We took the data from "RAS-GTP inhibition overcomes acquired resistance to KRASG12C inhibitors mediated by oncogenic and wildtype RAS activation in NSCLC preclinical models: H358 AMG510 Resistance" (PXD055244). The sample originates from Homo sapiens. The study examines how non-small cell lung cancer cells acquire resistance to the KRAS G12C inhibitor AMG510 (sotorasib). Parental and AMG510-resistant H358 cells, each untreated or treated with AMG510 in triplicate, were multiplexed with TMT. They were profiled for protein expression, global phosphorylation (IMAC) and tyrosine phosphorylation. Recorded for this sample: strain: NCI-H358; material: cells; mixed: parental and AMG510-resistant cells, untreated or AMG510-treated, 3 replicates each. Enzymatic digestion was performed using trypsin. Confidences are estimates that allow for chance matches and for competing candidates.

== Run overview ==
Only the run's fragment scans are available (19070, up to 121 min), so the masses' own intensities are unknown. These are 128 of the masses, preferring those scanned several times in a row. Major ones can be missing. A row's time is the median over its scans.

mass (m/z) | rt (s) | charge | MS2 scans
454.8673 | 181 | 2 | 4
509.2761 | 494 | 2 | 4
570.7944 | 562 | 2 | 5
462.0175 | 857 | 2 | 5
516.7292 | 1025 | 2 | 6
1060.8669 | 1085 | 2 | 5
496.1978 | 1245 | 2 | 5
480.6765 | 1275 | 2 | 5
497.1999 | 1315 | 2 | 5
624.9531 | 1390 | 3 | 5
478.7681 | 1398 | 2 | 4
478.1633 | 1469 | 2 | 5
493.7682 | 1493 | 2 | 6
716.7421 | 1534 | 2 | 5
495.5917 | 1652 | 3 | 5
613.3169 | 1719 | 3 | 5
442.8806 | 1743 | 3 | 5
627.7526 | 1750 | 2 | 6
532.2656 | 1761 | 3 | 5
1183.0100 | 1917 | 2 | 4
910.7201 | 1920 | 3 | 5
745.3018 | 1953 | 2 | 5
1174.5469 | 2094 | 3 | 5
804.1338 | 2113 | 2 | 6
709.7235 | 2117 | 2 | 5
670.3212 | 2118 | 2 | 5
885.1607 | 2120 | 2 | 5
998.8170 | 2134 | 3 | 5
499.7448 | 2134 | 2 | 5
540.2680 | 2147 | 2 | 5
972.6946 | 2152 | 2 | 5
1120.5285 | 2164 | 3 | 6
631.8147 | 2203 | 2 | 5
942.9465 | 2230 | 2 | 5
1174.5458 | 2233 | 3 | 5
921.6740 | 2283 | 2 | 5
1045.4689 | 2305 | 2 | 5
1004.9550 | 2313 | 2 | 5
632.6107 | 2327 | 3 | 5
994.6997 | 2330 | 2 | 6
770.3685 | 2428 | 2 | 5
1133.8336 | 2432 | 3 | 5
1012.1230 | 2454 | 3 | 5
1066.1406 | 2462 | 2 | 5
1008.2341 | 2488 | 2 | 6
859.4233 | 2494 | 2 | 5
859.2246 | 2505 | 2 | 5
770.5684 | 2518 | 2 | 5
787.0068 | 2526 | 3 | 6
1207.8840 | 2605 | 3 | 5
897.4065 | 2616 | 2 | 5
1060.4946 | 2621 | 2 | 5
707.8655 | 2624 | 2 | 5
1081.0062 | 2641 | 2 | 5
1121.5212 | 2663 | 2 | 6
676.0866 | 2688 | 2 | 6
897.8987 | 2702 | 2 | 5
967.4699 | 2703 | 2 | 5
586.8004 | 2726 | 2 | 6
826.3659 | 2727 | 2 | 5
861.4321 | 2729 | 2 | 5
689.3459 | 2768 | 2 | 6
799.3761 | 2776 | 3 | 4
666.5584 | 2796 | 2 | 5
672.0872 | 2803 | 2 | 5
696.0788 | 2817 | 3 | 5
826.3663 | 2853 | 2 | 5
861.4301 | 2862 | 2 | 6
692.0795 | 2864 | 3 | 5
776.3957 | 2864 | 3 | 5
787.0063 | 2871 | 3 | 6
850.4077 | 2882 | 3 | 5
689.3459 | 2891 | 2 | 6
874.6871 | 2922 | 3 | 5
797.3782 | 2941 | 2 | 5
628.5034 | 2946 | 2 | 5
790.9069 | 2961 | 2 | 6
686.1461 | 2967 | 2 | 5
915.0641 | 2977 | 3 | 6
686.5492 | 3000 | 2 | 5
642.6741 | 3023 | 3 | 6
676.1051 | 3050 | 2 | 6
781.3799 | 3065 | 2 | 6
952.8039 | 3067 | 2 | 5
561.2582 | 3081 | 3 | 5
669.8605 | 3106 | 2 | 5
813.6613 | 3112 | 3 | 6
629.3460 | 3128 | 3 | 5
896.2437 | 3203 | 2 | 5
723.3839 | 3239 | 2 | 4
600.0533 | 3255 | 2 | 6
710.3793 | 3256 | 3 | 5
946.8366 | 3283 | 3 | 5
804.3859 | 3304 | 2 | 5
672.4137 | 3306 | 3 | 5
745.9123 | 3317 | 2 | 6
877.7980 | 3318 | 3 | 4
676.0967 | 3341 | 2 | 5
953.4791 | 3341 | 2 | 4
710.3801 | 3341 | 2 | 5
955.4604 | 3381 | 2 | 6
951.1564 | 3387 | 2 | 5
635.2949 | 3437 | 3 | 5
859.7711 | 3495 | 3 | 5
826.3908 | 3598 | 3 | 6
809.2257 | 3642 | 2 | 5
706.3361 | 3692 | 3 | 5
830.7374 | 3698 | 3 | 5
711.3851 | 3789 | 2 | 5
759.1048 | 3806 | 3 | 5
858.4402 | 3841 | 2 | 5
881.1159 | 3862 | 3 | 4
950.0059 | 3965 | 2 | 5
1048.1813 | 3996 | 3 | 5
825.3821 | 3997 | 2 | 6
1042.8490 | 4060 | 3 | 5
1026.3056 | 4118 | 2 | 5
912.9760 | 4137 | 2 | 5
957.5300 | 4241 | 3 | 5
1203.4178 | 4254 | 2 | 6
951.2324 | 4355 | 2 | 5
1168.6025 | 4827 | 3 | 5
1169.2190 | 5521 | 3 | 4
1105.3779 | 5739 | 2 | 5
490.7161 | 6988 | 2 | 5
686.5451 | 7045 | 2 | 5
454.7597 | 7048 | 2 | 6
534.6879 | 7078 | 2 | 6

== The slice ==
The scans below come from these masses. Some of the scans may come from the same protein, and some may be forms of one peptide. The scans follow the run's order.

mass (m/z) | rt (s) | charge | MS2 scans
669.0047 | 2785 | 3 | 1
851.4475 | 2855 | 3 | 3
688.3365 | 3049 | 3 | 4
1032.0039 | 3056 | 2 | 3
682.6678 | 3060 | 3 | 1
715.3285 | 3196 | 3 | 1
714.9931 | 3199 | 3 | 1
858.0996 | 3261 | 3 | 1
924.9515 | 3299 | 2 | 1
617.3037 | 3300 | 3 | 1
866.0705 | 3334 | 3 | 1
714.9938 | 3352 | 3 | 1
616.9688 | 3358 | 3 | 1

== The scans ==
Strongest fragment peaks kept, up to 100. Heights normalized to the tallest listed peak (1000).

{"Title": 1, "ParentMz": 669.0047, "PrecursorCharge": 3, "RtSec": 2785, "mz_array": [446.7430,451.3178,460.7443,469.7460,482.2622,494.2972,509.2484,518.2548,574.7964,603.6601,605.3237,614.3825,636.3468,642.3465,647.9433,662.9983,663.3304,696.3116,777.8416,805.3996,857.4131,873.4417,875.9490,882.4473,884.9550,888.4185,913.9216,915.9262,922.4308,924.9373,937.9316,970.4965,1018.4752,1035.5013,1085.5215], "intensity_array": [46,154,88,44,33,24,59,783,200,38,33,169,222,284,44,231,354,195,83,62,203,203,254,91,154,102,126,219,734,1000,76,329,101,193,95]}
Match: [+304.2071]-RSENEDIY[+79.9663]YK[+304.2071] (95%)
Fragment matches: 451.3178 = y1 | 460.7443 = b5^2 | 509.2484 = b6-H2O^2 | 518.2548 = b6^2 | 574.7964 = b7^2 | 614.3825 = y2 | 636.3468 = precursor-H3PO4^3 | 662.9983 = precursor-H2O^3 | 663.3304 = precursor-NH3^3 | 696.3116 = b8^2 | 777.8416 = b9^2 | 857.4131 = y3 | 970.4965 = y4 | 1018.4752 = b6-NH3 | 1035.5013 = b6 | 1085.5215 = y5

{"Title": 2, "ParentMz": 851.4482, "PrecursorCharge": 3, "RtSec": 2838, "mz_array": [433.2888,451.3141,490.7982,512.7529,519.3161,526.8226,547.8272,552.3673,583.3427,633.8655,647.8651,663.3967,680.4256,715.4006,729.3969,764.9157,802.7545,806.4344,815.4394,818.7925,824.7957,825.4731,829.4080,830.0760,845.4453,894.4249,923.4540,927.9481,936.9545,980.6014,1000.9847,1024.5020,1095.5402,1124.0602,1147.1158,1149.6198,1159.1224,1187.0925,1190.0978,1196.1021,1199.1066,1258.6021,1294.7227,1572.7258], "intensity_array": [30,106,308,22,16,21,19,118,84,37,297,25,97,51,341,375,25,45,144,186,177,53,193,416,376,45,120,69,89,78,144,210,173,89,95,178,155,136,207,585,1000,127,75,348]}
Match: [+304.2071]-GK[+304.2071]ADGGAEYATY[+79.9663]QTK[+304.2071] (99%)
Fragment matches: 433.2888 = b3^2 | 512.7529 = y5^2 | 519.3161 = b5^2 | 547.8272 = b6^2 | 552.3673 = y2 | 583.3427 = b7^2 | 647.8651 = b8^2 | 663.3967 = y3-NH3 | 680.4256 = y3 | 729.3969 = b9^2 | 764.9157 = b10^2 | 806.4344 = b11-H2O^2 | 815.4394 = b11^2 | 818.7925 = precursor-H3PO4^3 | 845.4453 = precursor-H2O^3 | 923.4540 = y4 | 927.9481 = b12-H2O^2 | 936.9545 = b12^2 | 980.6014 = b4 | 1000.9847 = b13^2 | 1024.5020 = y5 | 1095.5402 = y6 | 1258.6021 = y7 | 1294.7227 = b8 | 1572.7258 = y11

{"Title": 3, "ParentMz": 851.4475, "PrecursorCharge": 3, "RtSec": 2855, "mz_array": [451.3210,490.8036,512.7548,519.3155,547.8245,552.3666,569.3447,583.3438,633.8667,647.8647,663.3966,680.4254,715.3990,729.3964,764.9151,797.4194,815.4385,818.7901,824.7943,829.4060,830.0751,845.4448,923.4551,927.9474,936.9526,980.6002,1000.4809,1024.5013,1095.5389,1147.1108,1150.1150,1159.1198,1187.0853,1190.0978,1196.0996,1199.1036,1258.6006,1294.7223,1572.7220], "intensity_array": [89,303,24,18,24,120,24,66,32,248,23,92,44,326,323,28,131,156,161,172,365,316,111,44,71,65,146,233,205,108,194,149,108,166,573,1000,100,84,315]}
The same precursor as scan 2 and at about the same time. Recurring here: scan 2's y2, y3, y4, y5, y5^2, y6, y7 and y11.
Match: [+304.2071]-GK[+304.2071]ADGGAEYATY[+79.9663]QTK[+304.2071] (99%)
Fragment matches: 451.3210 = y1 | 490.8036 = b4^2 | 512.7548 = y5^2 | 519.3155 = b5^2 | 547.8245 = b6^2 | 552.3666 = y2 | 583.3438 = b7^2 | 647.8647 = b8^2 | 663.3966 = y3-NH3 | 680.4254 = y3 | 729.3964 = b9^2 | 764.9151 = b10^2 | 815.4385 = b11^2 | 818.7901 = precursor-H3PO4^3 | 845.4448 = precursor-H2O^3 | 923.4551 = y4 | 927.9474 = b12-H2O^2 | 936.9526 = b12^2 | 980.6002 = b4 | 1024.5013 = y5 | 1095.5389 = y6 | 1258.6006 = y7 | 1294.7223 = b8 | 1572.7220 = y11

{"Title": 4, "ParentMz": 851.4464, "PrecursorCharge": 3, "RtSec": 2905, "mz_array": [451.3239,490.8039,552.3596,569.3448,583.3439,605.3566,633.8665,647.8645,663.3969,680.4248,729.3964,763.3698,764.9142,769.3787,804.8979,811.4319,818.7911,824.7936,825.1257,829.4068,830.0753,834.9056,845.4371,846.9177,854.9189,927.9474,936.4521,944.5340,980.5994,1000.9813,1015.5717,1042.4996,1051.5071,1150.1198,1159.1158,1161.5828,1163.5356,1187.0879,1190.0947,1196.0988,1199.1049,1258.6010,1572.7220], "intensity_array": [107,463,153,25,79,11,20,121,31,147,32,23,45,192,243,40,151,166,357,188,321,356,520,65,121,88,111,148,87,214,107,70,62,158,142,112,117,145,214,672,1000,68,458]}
The same precursor as scan 3. A modification may sit on another residue here, which would move the fragments between the two sites. The peaks in common include that scan's b4, b4^2, b7^2, b8^2, y1, y3, y7 and y11.
Match: [+304.2071]-GK[+304.2071]ADGGAEY[+79.9663]ATYQTK[+304.2071] (98%)
Fragment matches: 451.3239 = y1 | 490.8039 = b4^2 | 583.3439 = b7^2 | 647.8645 = b8^2 | 663.3969 = y3-NH3 | 680.4248 = y3 | 769.3787 = b9^2 | 804.8979 = b10^2 | 818.7911 = precursor-H3PO4^3 | 845.4371 = precursor-H2O^3 | 927.9474 = b12-H2O^2 | 944.5340 = y5 | 980.5994 = b4 | 1000.9813 = b13^2 | 1015.5717 = y6 | 1042.4996 = b14-H2O^2 | 1051.5071 = b14^2 | 1258.6010 = y7 | 1572.7220 = y11

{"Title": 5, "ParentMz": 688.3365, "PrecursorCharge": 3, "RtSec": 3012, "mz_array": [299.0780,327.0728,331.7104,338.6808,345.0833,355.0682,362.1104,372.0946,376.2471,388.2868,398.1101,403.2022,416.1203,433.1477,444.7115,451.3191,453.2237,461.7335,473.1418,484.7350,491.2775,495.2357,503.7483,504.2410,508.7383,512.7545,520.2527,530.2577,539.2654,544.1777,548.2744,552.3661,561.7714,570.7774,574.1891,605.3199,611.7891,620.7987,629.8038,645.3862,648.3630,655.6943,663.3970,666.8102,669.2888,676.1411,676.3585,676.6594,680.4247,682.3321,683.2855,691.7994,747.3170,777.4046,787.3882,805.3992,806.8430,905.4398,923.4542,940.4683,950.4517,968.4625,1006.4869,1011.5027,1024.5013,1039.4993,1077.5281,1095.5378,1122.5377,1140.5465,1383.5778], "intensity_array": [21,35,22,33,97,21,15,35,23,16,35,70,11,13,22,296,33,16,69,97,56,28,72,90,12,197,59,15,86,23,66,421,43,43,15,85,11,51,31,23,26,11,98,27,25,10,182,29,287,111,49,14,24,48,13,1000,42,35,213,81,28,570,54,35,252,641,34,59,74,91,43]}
Against scan 4, this peptide measures about 489.33 Da lighter. Recurring here: scan 4's y1 and y3. Shifted by that mass: that scan's b4 to 491.2775 (b2 here).
Match: [+304.2071]-ADGGAEYATY[+79.9663]QTK[+304.2071] (99%)
Fragment matches: 327.0728 = internal TY[+79.9663]-H2O | 331.7104 = y3-H2O^2 | 345.0833 = internal TY[+79.9663] | 372.0946 = internal Y[+79.9663]Q | 376.2471 = b1 | 398.1101 = internal ATY[+79.9663]-H2O | 416.1203 = internal ATY[+79.9663] | 451.3191 = y1 | 453.2237 = y4-H2O^2 | 473.1418 = internal TY[+79.9663]Q | 491.2775 = b2 | 503.7483 = y5-H2O^2 | 504.2410 = y5-NH3^2 | 512.7545 = y5^2 | 539.2654 = y6-H2O^2 | 544.1777 = internal ATY[+79.9663]Q | 548.2744 = y6^2 | 552.3661 = y2 | 574.1891 = internal TY[+79.9663]QT | 605.3199 = b4 | 620.7987 = y7-H2O^2 | 629.8038 = y7^2 | 648.3630 = a5 | 663.3970 = y3-NH3 | 676.3585 = b5 | 680.4247 = y3 | 682.3321 = precursor-H2O^3 | 777.4046 = a6 | 787.3882 = b6-H2O | 805.3992 = b6 | 905.4398 = y4-H2O | 923.4542 = y4 | 940.4683 = a7 | 950.4517 = b7-H2O | 968.4625 = b7 | 1006.4869 = y5-H2O | 1011.5027 = a8 | 1024.5013 = y5 | 1039.4993 = b8 | 1077.5281 = y6-H2O | 1095.5378 = y6 | 1122.5377 = b9-H2O | 1140.5465 = b9 | 1383.5778 = b10

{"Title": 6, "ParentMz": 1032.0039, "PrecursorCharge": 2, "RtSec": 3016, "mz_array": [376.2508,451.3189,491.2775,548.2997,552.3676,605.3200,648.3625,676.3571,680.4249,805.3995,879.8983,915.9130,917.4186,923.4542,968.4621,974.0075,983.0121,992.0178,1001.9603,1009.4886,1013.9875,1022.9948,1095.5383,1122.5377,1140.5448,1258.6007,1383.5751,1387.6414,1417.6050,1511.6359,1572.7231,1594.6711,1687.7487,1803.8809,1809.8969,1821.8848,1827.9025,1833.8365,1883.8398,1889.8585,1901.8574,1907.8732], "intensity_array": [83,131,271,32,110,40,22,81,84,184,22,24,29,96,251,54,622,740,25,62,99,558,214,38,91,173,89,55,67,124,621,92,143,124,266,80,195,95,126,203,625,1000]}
Same neutral mass as scan 5, at another charge and at about the same time. Recurring here: that scan's b7, b9, b10, y1, y2, y3, y4 and y6.
Match: [+304.2071]-ADGGAEYATY[+79.9663]QTK[+304.2071] (99%)
Fragment matches: 376.2508 = b1 | 451.3189 = y1 | 491.2775 = b2 | 548.2997 = b3 | 552.3676 = y2 | 605.3200 = b4 | 648.3625 = a5 | 676.3571 = b5 | 680.4249 = y3 | 805.3995 = b6 | 923.4542 = y4 | 968.4621 = b7 | 983.0121 = precursor-H3PO4^2 | 1022.9948 = precursor-H2O^2 | 1095.5383 = y6 | 1122.5377 = b9-H2O | 1140.5448 = b9 | 1258.6007 = y7 | 1383.5751 = b10 | 1387.6414 = y8 | 1511.6359 = b11 | 1572.7231 = y11 | 1594.6711 = b12-H2O | 1687.7487 = y12

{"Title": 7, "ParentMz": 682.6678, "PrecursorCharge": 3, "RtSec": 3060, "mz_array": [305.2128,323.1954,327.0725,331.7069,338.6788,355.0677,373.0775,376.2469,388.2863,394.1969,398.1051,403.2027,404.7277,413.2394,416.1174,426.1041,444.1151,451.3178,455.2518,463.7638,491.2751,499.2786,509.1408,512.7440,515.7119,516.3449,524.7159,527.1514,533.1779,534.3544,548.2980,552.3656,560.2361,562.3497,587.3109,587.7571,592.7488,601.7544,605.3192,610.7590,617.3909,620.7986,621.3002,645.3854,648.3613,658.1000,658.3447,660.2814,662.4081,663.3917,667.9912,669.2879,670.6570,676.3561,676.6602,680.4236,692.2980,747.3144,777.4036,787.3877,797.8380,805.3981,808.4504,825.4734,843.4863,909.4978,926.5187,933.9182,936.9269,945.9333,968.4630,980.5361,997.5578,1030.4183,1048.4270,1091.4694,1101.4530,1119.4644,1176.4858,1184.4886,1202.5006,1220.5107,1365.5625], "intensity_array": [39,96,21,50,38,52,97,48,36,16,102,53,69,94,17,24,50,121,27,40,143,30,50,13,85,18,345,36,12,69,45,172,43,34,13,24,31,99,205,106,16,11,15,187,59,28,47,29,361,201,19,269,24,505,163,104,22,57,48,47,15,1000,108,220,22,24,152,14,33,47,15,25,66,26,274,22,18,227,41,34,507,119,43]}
Match: unassigned

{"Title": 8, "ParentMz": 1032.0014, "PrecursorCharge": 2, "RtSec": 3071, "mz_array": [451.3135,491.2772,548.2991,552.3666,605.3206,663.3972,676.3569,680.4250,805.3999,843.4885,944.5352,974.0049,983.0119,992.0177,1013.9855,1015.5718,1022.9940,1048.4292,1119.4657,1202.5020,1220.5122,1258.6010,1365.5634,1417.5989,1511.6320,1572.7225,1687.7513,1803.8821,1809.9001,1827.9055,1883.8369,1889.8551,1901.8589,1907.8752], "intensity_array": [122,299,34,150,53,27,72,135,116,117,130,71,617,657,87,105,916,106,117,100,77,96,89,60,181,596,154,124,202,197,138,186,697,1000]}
Same neutral mass as scan 5, at another charge. A modification may sit on another residue here, which would move the fragments between the two sites. The peaks in common include scan 5's b2, b4, b5, b6, y2 and y3.
Match: [+304.2071]-ADGGAEY[+79.9663]ATYQTK[+304.2071] (99%)
Fragment matches: 491.2772 = b2 | 548.2991 = b3 | 552.3666 = y2 | 605.3206 = b4 | 663.3972 = y3-NH3 | 676.3569 = b5 | 680.4250 = y3 | 805.3999 = b6 | 843.4885 = y4 | 944.5352 = y5 | 983.0119 = precursor-H3PO4^2 | 1015.5718 = y6 | 1022.9940 = precursor-H2O^2 | 1048.4292 = b7 | 1119.4657 = b8 | 1202.5020 = b9-H2O | 1220.5122 = b9 | 1258.6010 = y7 | 1365.5634 = b10-H2O | 1511.6320 = b11 | 1572.7225 = y11 | 1687.7513 = y12

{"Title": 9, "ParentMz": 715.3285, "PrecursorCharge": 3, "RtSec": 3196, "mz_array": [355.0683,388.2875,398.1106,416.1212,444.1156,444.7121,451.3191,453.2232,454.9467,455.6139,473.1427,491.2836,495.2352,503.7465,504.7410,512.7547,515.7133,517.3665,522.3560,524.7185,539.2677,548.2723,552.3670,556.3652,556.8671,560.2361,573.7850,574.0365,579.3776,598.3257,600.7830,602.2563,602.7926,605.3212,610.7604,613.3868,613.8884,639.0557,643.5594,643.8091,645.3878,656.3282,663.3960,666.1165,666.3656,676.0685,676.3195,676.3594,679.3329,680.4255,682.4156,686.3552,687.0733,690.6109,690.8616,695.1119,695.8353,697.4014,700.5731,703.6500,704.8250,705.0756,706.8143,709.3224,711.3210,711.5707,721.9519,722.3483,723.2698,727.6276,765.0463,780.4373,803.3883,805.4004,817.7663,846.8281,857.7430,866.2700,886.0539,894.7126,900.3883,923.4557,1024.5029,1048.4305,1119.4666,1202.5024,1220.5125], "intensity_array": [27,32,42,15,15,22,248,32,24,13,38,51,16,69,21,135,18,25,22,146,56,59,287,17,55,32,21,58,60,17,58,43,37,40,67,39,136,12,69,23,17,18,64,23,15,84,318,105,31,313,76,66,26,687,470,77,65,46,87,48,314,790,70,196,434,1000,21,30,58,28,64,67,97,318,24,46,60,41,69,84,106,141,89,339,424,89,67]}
Match: [+304.2071]-ADGGAEY[+79.9663]ATY[+79.9663]QTK[+304.2071] with an M+1 precursor (99%)
Fragment matches: 398.1106 = internal Y[+79.9663]AT-H2O | 416.1212 = internal Y[+79.9663]AT | 444.1156 = internal AEY[+79.9663] | 451.3191 = y1 | 453.2232 = y4-H2O^2 | 473.1427 = internal TY[+79.9663]Q | 503.7465 = y5-H2O^2 | 512.7547 = y5^2 | 539.2677 = y6-H2O^2 | 548.2723 = y6^2 | 552.3670 = y2 | 605.3212 = b4 | 663.3960 = y3-NH3 | 676.3594 = b5 | 680.4255 = y3 | 709.3224 = precursor-NH3^3 | 805.4004 = b6 | 923.4557 = y4 | 1024.5029 = y5 | 1048.4305 = b7 | 1119.4666 = b8 | 1202.5024 = b9-H2O | 1220.5125 = b9

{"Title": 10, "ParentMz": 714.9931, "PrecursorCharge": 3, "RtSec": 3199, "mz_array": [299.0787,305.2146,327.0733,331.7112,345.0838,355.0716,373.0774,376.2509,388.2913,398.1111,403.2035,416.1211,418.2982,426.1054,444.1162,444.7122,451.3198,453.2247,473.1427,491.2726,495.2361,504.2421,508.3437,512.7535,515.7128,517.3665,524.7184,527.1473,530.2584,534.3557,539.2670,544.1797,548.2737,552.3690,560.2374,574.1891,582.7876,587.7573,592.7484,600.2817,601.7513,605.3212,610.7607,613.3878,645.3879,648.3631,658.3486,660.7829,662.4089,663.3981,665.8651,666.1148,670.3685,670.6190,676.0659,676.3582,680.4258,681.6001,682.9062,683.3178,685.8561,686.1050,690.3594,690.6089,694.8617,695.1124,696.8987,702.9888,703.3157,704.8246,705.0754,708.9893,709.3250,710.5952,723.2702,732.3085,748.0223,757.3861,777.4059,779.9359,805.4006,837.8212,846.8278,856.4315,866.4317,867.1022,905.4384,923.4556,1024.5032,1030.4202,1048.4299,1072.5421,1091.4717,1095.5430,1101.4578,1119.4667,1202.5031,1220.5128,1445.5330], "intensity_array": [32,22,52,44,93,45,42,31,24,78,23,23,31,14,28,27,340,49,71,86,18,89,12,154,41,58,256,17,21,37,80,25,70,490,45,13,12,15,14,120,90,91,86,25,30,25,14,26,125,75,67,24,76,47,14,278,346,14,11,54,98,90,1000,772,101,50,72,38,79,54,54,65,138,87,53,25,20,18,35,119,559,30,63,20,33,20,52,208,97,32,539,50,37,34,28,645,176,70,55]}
Compared with scan 6, the neutral mass is about 79.96 Da heavier. Shared peaks include that scan's b4, b5, b6, y1, y2, y3, y4 and y6. Moved by the same mass: that scan's b7 to 1048.4299, b9 to 1220.5128.
Match: [+304.2071]-ADGGAEY[+79.9663]ATY[+79.9663]QTK[+304.2071] (99%)
Fragment matches: 305.2146 = cleaved tag | 327.0733 = internal TY[+79.9663]-H2O | 331.7112 = y3-H2O^2 | 345.0838 = internal TY[+79.9663] | 355.0716 = internal EY[+79.9663]-H2O | 373.0774 = internal EY[+79.9663] | 376.2509 = b1 | 398.1111 = internal Y[+79.9663]AT-H2O | 416.1211 = internal Y[+79.9663]AT | 426.1054 = internal AEY[+79.9663]-H2O | 444.1162 = internal AEY[+79.9663] | 451.3198 = y1 | 453.2247 = y4-H2O^2 | 473.1427 = internal TY[+79.9663]Q | 504.2421 = y5-NH3^2 | 512.7535 = y5^2 | 534.3557 = y2-H2O | 539.2670 = y6-H2O^2 | 544.1797 = internal ATY[+79.9663]Q | 548.2737 = y6^2 | 552.3690 = y2 | 574.1891 = internal TY[+79.9663]QT | 605.3212 = b4 | 648.3631 = a5 | 658.3486 = b5-H2O | 660.7829 = y7-H2O^2 | 662.4089 = y3-H2O | 663.3981 = y3-NH3 | 676.3582 = b5 | 680.4258 = y3 | 708.9893 = precursor-H2O^3 | 709.3250 = precursor-H2O^3 M+1 | 777.4059 = a6 | 805.4006 = b6 | 905.4384 = y4-H2O | 923.4556 = y4 | 1024.5032 = y5 | 1030.4202 = b7-H2O | 1048.4299 = b7 | 1091.4717 = a8 | 1095.5430 = y6 | 1101.4578 = b8-H2O | 1119.4667 = b8 | 1202.5031 = b9-H2O | 1220.5128 = b9 | 1445.5330 = b10-H2O

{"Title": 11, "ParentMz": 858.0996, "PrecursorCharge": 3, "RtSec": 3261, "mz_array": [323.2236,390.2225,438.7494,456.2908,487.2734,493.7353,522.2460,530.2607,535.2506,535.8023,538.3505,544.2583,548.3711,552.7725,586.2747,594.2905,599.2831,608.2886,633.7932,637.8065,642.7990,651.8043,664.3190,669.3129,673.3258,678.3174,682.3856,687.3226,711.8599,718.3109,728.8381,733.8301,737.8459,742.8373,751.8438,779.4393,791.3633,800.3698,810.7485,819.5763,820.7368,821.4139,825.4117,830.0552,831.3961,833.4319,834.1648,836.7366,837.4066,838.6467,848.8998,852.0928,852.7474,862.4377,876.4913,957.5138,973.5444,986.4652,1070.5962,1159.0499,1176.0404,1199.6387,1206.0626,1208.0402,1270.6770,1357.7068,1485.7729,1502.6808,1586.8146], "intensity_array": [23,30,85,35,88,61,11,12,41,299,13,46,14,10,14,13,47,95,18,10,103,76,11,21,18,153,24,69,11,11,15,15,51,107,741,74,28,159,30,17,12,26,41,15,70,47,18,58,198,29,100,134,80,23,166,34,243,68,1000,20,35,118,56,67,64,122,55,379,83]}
Match: [+304.2071]-Y[+79.9663]STLHTQSAEPPPPPEPARI (99%)
Fragment matches: 390.2225 = y7^2 | 438.7494 = y8^2 | 456.2908 = y4 | 487.2734 = y9^2 | 493.7353 = b5^2 | 535.2506 = b6-H2O^2 | 535.8023 = y10^2 | 544.2583 = b6^2 | 599.2831 = b7-H2O^2 | 608.2886 = b7^2 | 642.7990 = b8-H2O^2 | 651.8043 = b8^2 | 678.3174 = b9-H2O^2 | 682.3856 = y6 | 687.3226 = b9^2 | 718.3109 = b3-H2O | 742.8373 = b10-H2O^2 | 751.8438 = b10^2 | 779.4393 = y7 | 791.3633 = b11-H2O^2 | 800.3698 = b11^2 | 831.3961 = b4-H2O | 848.8998 = b12^2 | 852.0928 = precursor-H2O^3 | 862.4377 = y16^2 | 876.4913 = y8 | 973.5444 = y9 | 986.4652 = b5 | 1070.5962 = y10 | 1199.6387 = y11 | 1270.6770 = y12 | 1357.7068 = y13 | 1485.7729 = y14 | 1502.6808 = b10 | 1586.8146 = y15

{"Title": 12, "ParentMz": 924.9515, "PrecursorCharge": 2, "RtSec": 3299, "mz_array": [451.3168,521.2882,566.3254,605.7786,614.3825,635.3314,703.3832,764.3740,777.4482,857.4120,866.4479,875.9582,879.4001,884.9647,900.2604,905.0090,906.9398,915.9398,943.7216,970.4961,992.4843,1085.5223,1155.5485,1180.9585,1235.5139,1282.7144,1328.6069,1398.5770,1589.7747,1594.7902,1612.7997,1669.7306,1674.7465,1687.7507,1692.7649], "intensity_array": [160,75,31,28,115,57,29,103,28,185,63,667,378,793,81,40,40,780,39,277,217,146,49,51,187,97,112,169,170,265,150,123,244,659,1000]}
Relative to scan 1, the neutral mass is about 156.10 Da lighter. Recurring here: scan 1's y1, y2, y3, y4 and y5. Shifted by that mass: scan 1's b6 to 879.4001 (b5 here).
Match: [+304.2071]-SENEDIY[+79.9663]YK[+304.2071] (98%)
Fragment matches: 451.3168 = y1 | 521.2882 = b2 | 614.3825 = y2 | 635.3314 = b3 | 764.3740 = b4 | 857.4120 = y3 | 875.9582 = precursor-H3PO4^2 | 879.4001 = b5 | 915.9398 = precursor-H2O^2 | 970.4961 = y4 | 992.4843 = b6 | 1085.5223 = y5 | 1235.5139 = b7 | 1328.6069 = y7 | 1398.5770 = b8

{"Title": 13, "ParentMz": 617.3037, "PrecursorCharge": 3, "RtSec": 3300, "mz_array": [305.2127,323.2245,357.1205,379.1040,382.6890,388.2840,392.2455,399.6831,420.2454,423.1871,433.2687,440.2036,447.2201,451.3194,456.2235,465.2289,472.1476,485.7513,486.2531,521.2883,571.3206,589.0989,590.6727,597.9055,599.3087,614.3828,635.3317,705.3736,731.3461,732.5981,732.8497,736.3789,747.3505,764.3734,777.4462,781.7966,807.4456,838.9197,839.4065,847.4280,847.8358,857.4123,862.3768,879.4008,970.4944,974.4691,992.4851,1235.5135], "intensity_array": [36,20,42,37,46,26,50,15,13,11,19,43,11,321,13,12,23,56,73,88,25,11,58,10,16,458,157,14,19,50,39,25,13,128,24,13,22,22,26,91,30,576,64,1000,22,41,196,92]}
Match: [+304.2071]-SENEDIY[+79.9663]YK[+304.2071] with an M+1 precursor (99%)
Fragment matches: 305.2127 = cleaved tag | 357.1205 = internal IY[+79.9663] | 392.2455 = b1 | 451.3194 = y1 | 472.1476 = internal DIY[+79.9663] | 485.7513 = y4^2 | 486.2531 = y4^2 M+1 | 521.2883 = b2 | 614.3828 = y2 | 635.3317 = b3 | 736.3789 = a4 | 747.3505 = b4-NH3 | 764.3734 = b4 | 839.4065 = y3-H2O | 857.4123 = y3 | 862.3768 = b5-NH3 | 879.4008 = b5 | 970.4944 = y4 | 974.4691 = b6-H2O | 992.4851 = b6 | 1235.5135 = b7

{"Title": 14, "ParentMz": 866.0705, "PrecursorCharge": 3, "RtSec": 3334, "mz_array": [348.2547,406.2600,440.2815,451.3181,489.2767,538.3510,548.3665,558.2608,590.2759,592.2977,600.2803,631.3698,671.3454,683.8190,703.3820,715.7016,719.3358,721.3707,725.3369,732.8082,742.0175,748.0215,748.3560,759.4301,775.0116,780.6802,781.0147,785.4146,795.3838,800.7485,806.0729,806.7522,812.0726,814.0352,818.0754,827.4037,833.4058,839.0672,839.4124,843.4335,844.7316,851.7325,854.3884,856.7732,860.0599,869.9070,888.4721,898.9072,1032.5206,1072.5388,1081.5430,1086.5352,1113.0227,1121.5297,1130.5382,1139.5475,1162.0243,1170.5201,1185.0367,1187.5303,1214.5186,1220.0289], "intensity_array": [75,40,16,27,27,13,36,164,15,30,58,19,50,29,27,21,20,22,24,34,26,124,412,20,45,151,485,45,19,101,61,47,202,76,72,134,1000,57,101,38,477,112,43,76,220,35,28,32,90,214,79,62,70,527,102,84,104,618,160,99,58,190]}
Match: [+304.2071]-TPQQEETTYY[+79.9663]QTALPGNDR (75%) / [+304.2071]-TPQQEETTY[+79.9663]YQTALPGNDR (5%)
The fragments leave the site open.
Fragment matches (first sequence): 406.2600 = b1 | 558.2608 = y5 | 631.3698 = b3 | 671.3454 = y6 | 759.4301 = b4 | 833.4058 = precursor-H3PO4^3 | 843.4335 = y8 | 860.0599 = precursor-H2O^3 | 888.4721 = b5 | 1214.5186 = y10

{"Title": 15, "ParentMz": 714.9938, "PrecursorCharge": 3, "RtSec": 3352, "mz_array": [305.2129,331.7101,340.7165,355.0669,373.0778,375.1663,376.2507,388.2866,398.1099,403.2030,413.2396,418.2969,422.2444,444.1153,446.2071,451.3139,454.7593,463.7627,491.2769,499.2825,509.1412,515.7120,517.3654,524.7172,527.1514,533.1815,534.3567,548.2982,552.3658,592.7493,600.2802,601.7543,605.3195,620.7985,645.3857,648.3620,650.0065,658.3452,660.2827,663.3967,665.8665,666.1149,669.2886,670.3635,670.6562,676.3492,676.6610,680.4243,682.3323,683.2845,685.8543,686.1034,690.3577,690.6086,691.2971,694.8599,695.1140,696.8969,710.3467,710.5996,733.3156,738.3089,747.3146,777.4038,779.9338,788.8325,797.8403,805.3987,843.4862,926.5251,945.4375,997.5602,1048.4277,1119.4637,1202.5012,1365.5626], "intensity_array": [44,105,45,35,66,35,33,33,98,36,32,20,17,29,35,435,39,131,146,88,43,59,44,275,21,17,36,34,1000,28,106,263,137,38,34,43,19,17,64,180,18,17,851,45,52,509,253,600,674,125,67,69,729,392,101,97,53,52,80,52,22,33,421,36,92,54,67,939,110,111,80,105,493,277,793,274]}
Same precursor as scan 10, but 3 min later. A modification may sit on another residue here, which would move the fragments between the two sites. Recurring here: that scan's b1, b4, b6, b7, b8, y1, y2 and y3.
Match: [+304.2071]-ADGGAEY[+79.9663]AT[+79.9663]YQTK[+304.2071] (99%)
Fragment matches: 305.2129 = cleaved tag | 331.7101 = y3-H2O^2 | 340.7165 = y3^2 | 355.0669 = internal EY[+79.9663]-H2O | 373.0778 = internal EY[+79.9663] | 376.2507 = b1 | 413.2396 = y4-H2O^2 | 422.2444 = y4^2 | 444.1153 = internal AEY[+79.9663] | 451.3139 = y1 | 463.7627 = y5-H3PO4^2 | 491.2769 = b2 | 499.2825 = y6-H3PO4^2 | 534.3567 = y2-H2O | 548.2982 = b3 | 552.3658 = y2 | 605.3195 = b4 | 620.7985 = y7-H3PO4^2 | 658.3452 = b5-H2O | 663.3967 = y3-NH3 | 680.4243 = y3 | 682.3323 = precursor-H3PO4^3 | 777.4038 = a6 | 805.3987 = b6 | 843.4862 = y4 | 926.5251 = y5-H3PO4 | 997.5602 = y6-H3PO4 | 1048.4277 = b7 | 1119.4637 = b8 | 1202.5012 = b9-H3PO4 | 1365.5626 = b10-H3PO4

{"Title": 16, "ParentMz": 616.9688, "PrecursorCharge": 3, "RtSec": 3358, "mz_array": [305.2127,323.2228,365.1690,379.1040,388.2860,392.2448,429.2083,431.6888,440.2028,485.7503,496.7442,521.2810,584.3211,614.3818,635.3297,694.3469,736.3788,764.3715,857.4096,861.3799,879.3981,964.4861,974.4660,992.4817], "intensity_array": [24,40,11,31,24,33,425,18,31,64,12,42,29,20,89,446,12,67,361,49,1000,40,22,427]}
Same neutral mass as scan 12, in a different charge state. A modification may sit on another residue here, which would move the fragments between the two sites. Recurring here: that scan's b3, b4, b5, b6 and y3.
Match: [+304.2071]-SENEDIYY[+79.9663]K[+304.2071] (98%)
Fragment matches: 305.2127 = cleaved tag | 392.2448 = b1 | 429.2083 = y3^2 | 485.7503 = y4^2 | 635.3297 = b3 | 694.3469 = y2 | 736.3788 = a4 | 764.3715 = b4 | 857.4096 = y3 | 861.3799 = b5-H2O | 879.3981 = b5 | 964.4861 = a6 | 974.4660 = b6-H2O | 992.4817 = b6

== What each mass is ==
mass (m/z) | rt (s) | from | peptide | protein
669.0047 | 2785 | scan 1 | [+304.2071]-RSENEDIY[+79.9663]YK[+304.2071] | ADGRL2
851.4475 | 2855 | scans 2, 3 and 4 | [+304.2071]-GK[+304.2071]ADGGAEYATY[+79.9663]QTK[+304.2071] | CD46 (or a close relative)
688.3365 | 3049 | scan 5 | [+304.2071]-ADGGAEYATY[+79.9663]QTK[+304.2071] | CD46 (or a close relative)
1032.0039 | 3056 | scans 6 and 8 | [+304.2071]-ADGGAEY[+79.9663]ATYQTK[+304.2071] | CD46 (or a close relative)
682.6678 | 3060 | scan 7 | unknown | -
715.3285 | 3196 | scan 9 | [+304.2071]-ADGGAEY[+79.9663]ATY[+79.9663]QTK[+304.2071] with an M+1 precursor | CD46 (or a close relative)
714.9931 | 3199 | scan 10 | [+304.2071]-ADGGAEY[+79.9663]ATY[+79.9663]QTK[+304.2071] | CD46 (or a close relative)
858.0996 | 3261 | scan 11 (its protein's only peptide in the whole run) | [+304.2071]-Y[+79.9663]STLHTQSAEPPPPPEPARI | CD99L2 (rests on one peptide)
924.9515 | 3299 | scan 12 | [+304.2071]-SENEDIY[+79.9663]YK[+304.2071] | ADGRL2
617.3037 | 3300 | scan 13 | [+304.2071]-SENEDIY[+79.9663]YK[+304.2071] with an M+1 precursor | ADGRL2
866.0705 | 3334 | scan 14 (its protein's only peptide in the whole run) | [+304.2071]-TPQQEETTYY[+79.9663]QTALPGNDR (site uncertain) | USP25 (rests on one peptide)
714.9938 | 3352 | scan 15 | [+304.2071]-ADGGAEY[+79.9663]AT[+79.9663]YQTK[+304.2071] | CD46 (or a close relative)
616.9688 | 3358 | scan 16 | [+304.2071]-SENEDIYY[+79.9663]K[+304.2071] | ADGRL2

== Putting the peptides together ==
- Scans 1, 12, 13 and 16: 2 peptides of Adhesion G protein-coupled receptor L2 (ADGRL2, O95490). These scans cover residues 1399-1408 of its 1459 residues.
- Scans 2, 3, 4, 5, 6, 8, 9, 10 and 15: 2 peptides of Isoform B of Membrane cofactor protein (CD46, P15529-2). These scans cover residues 376-390 of its 399 residues. Each could also come from a close relative.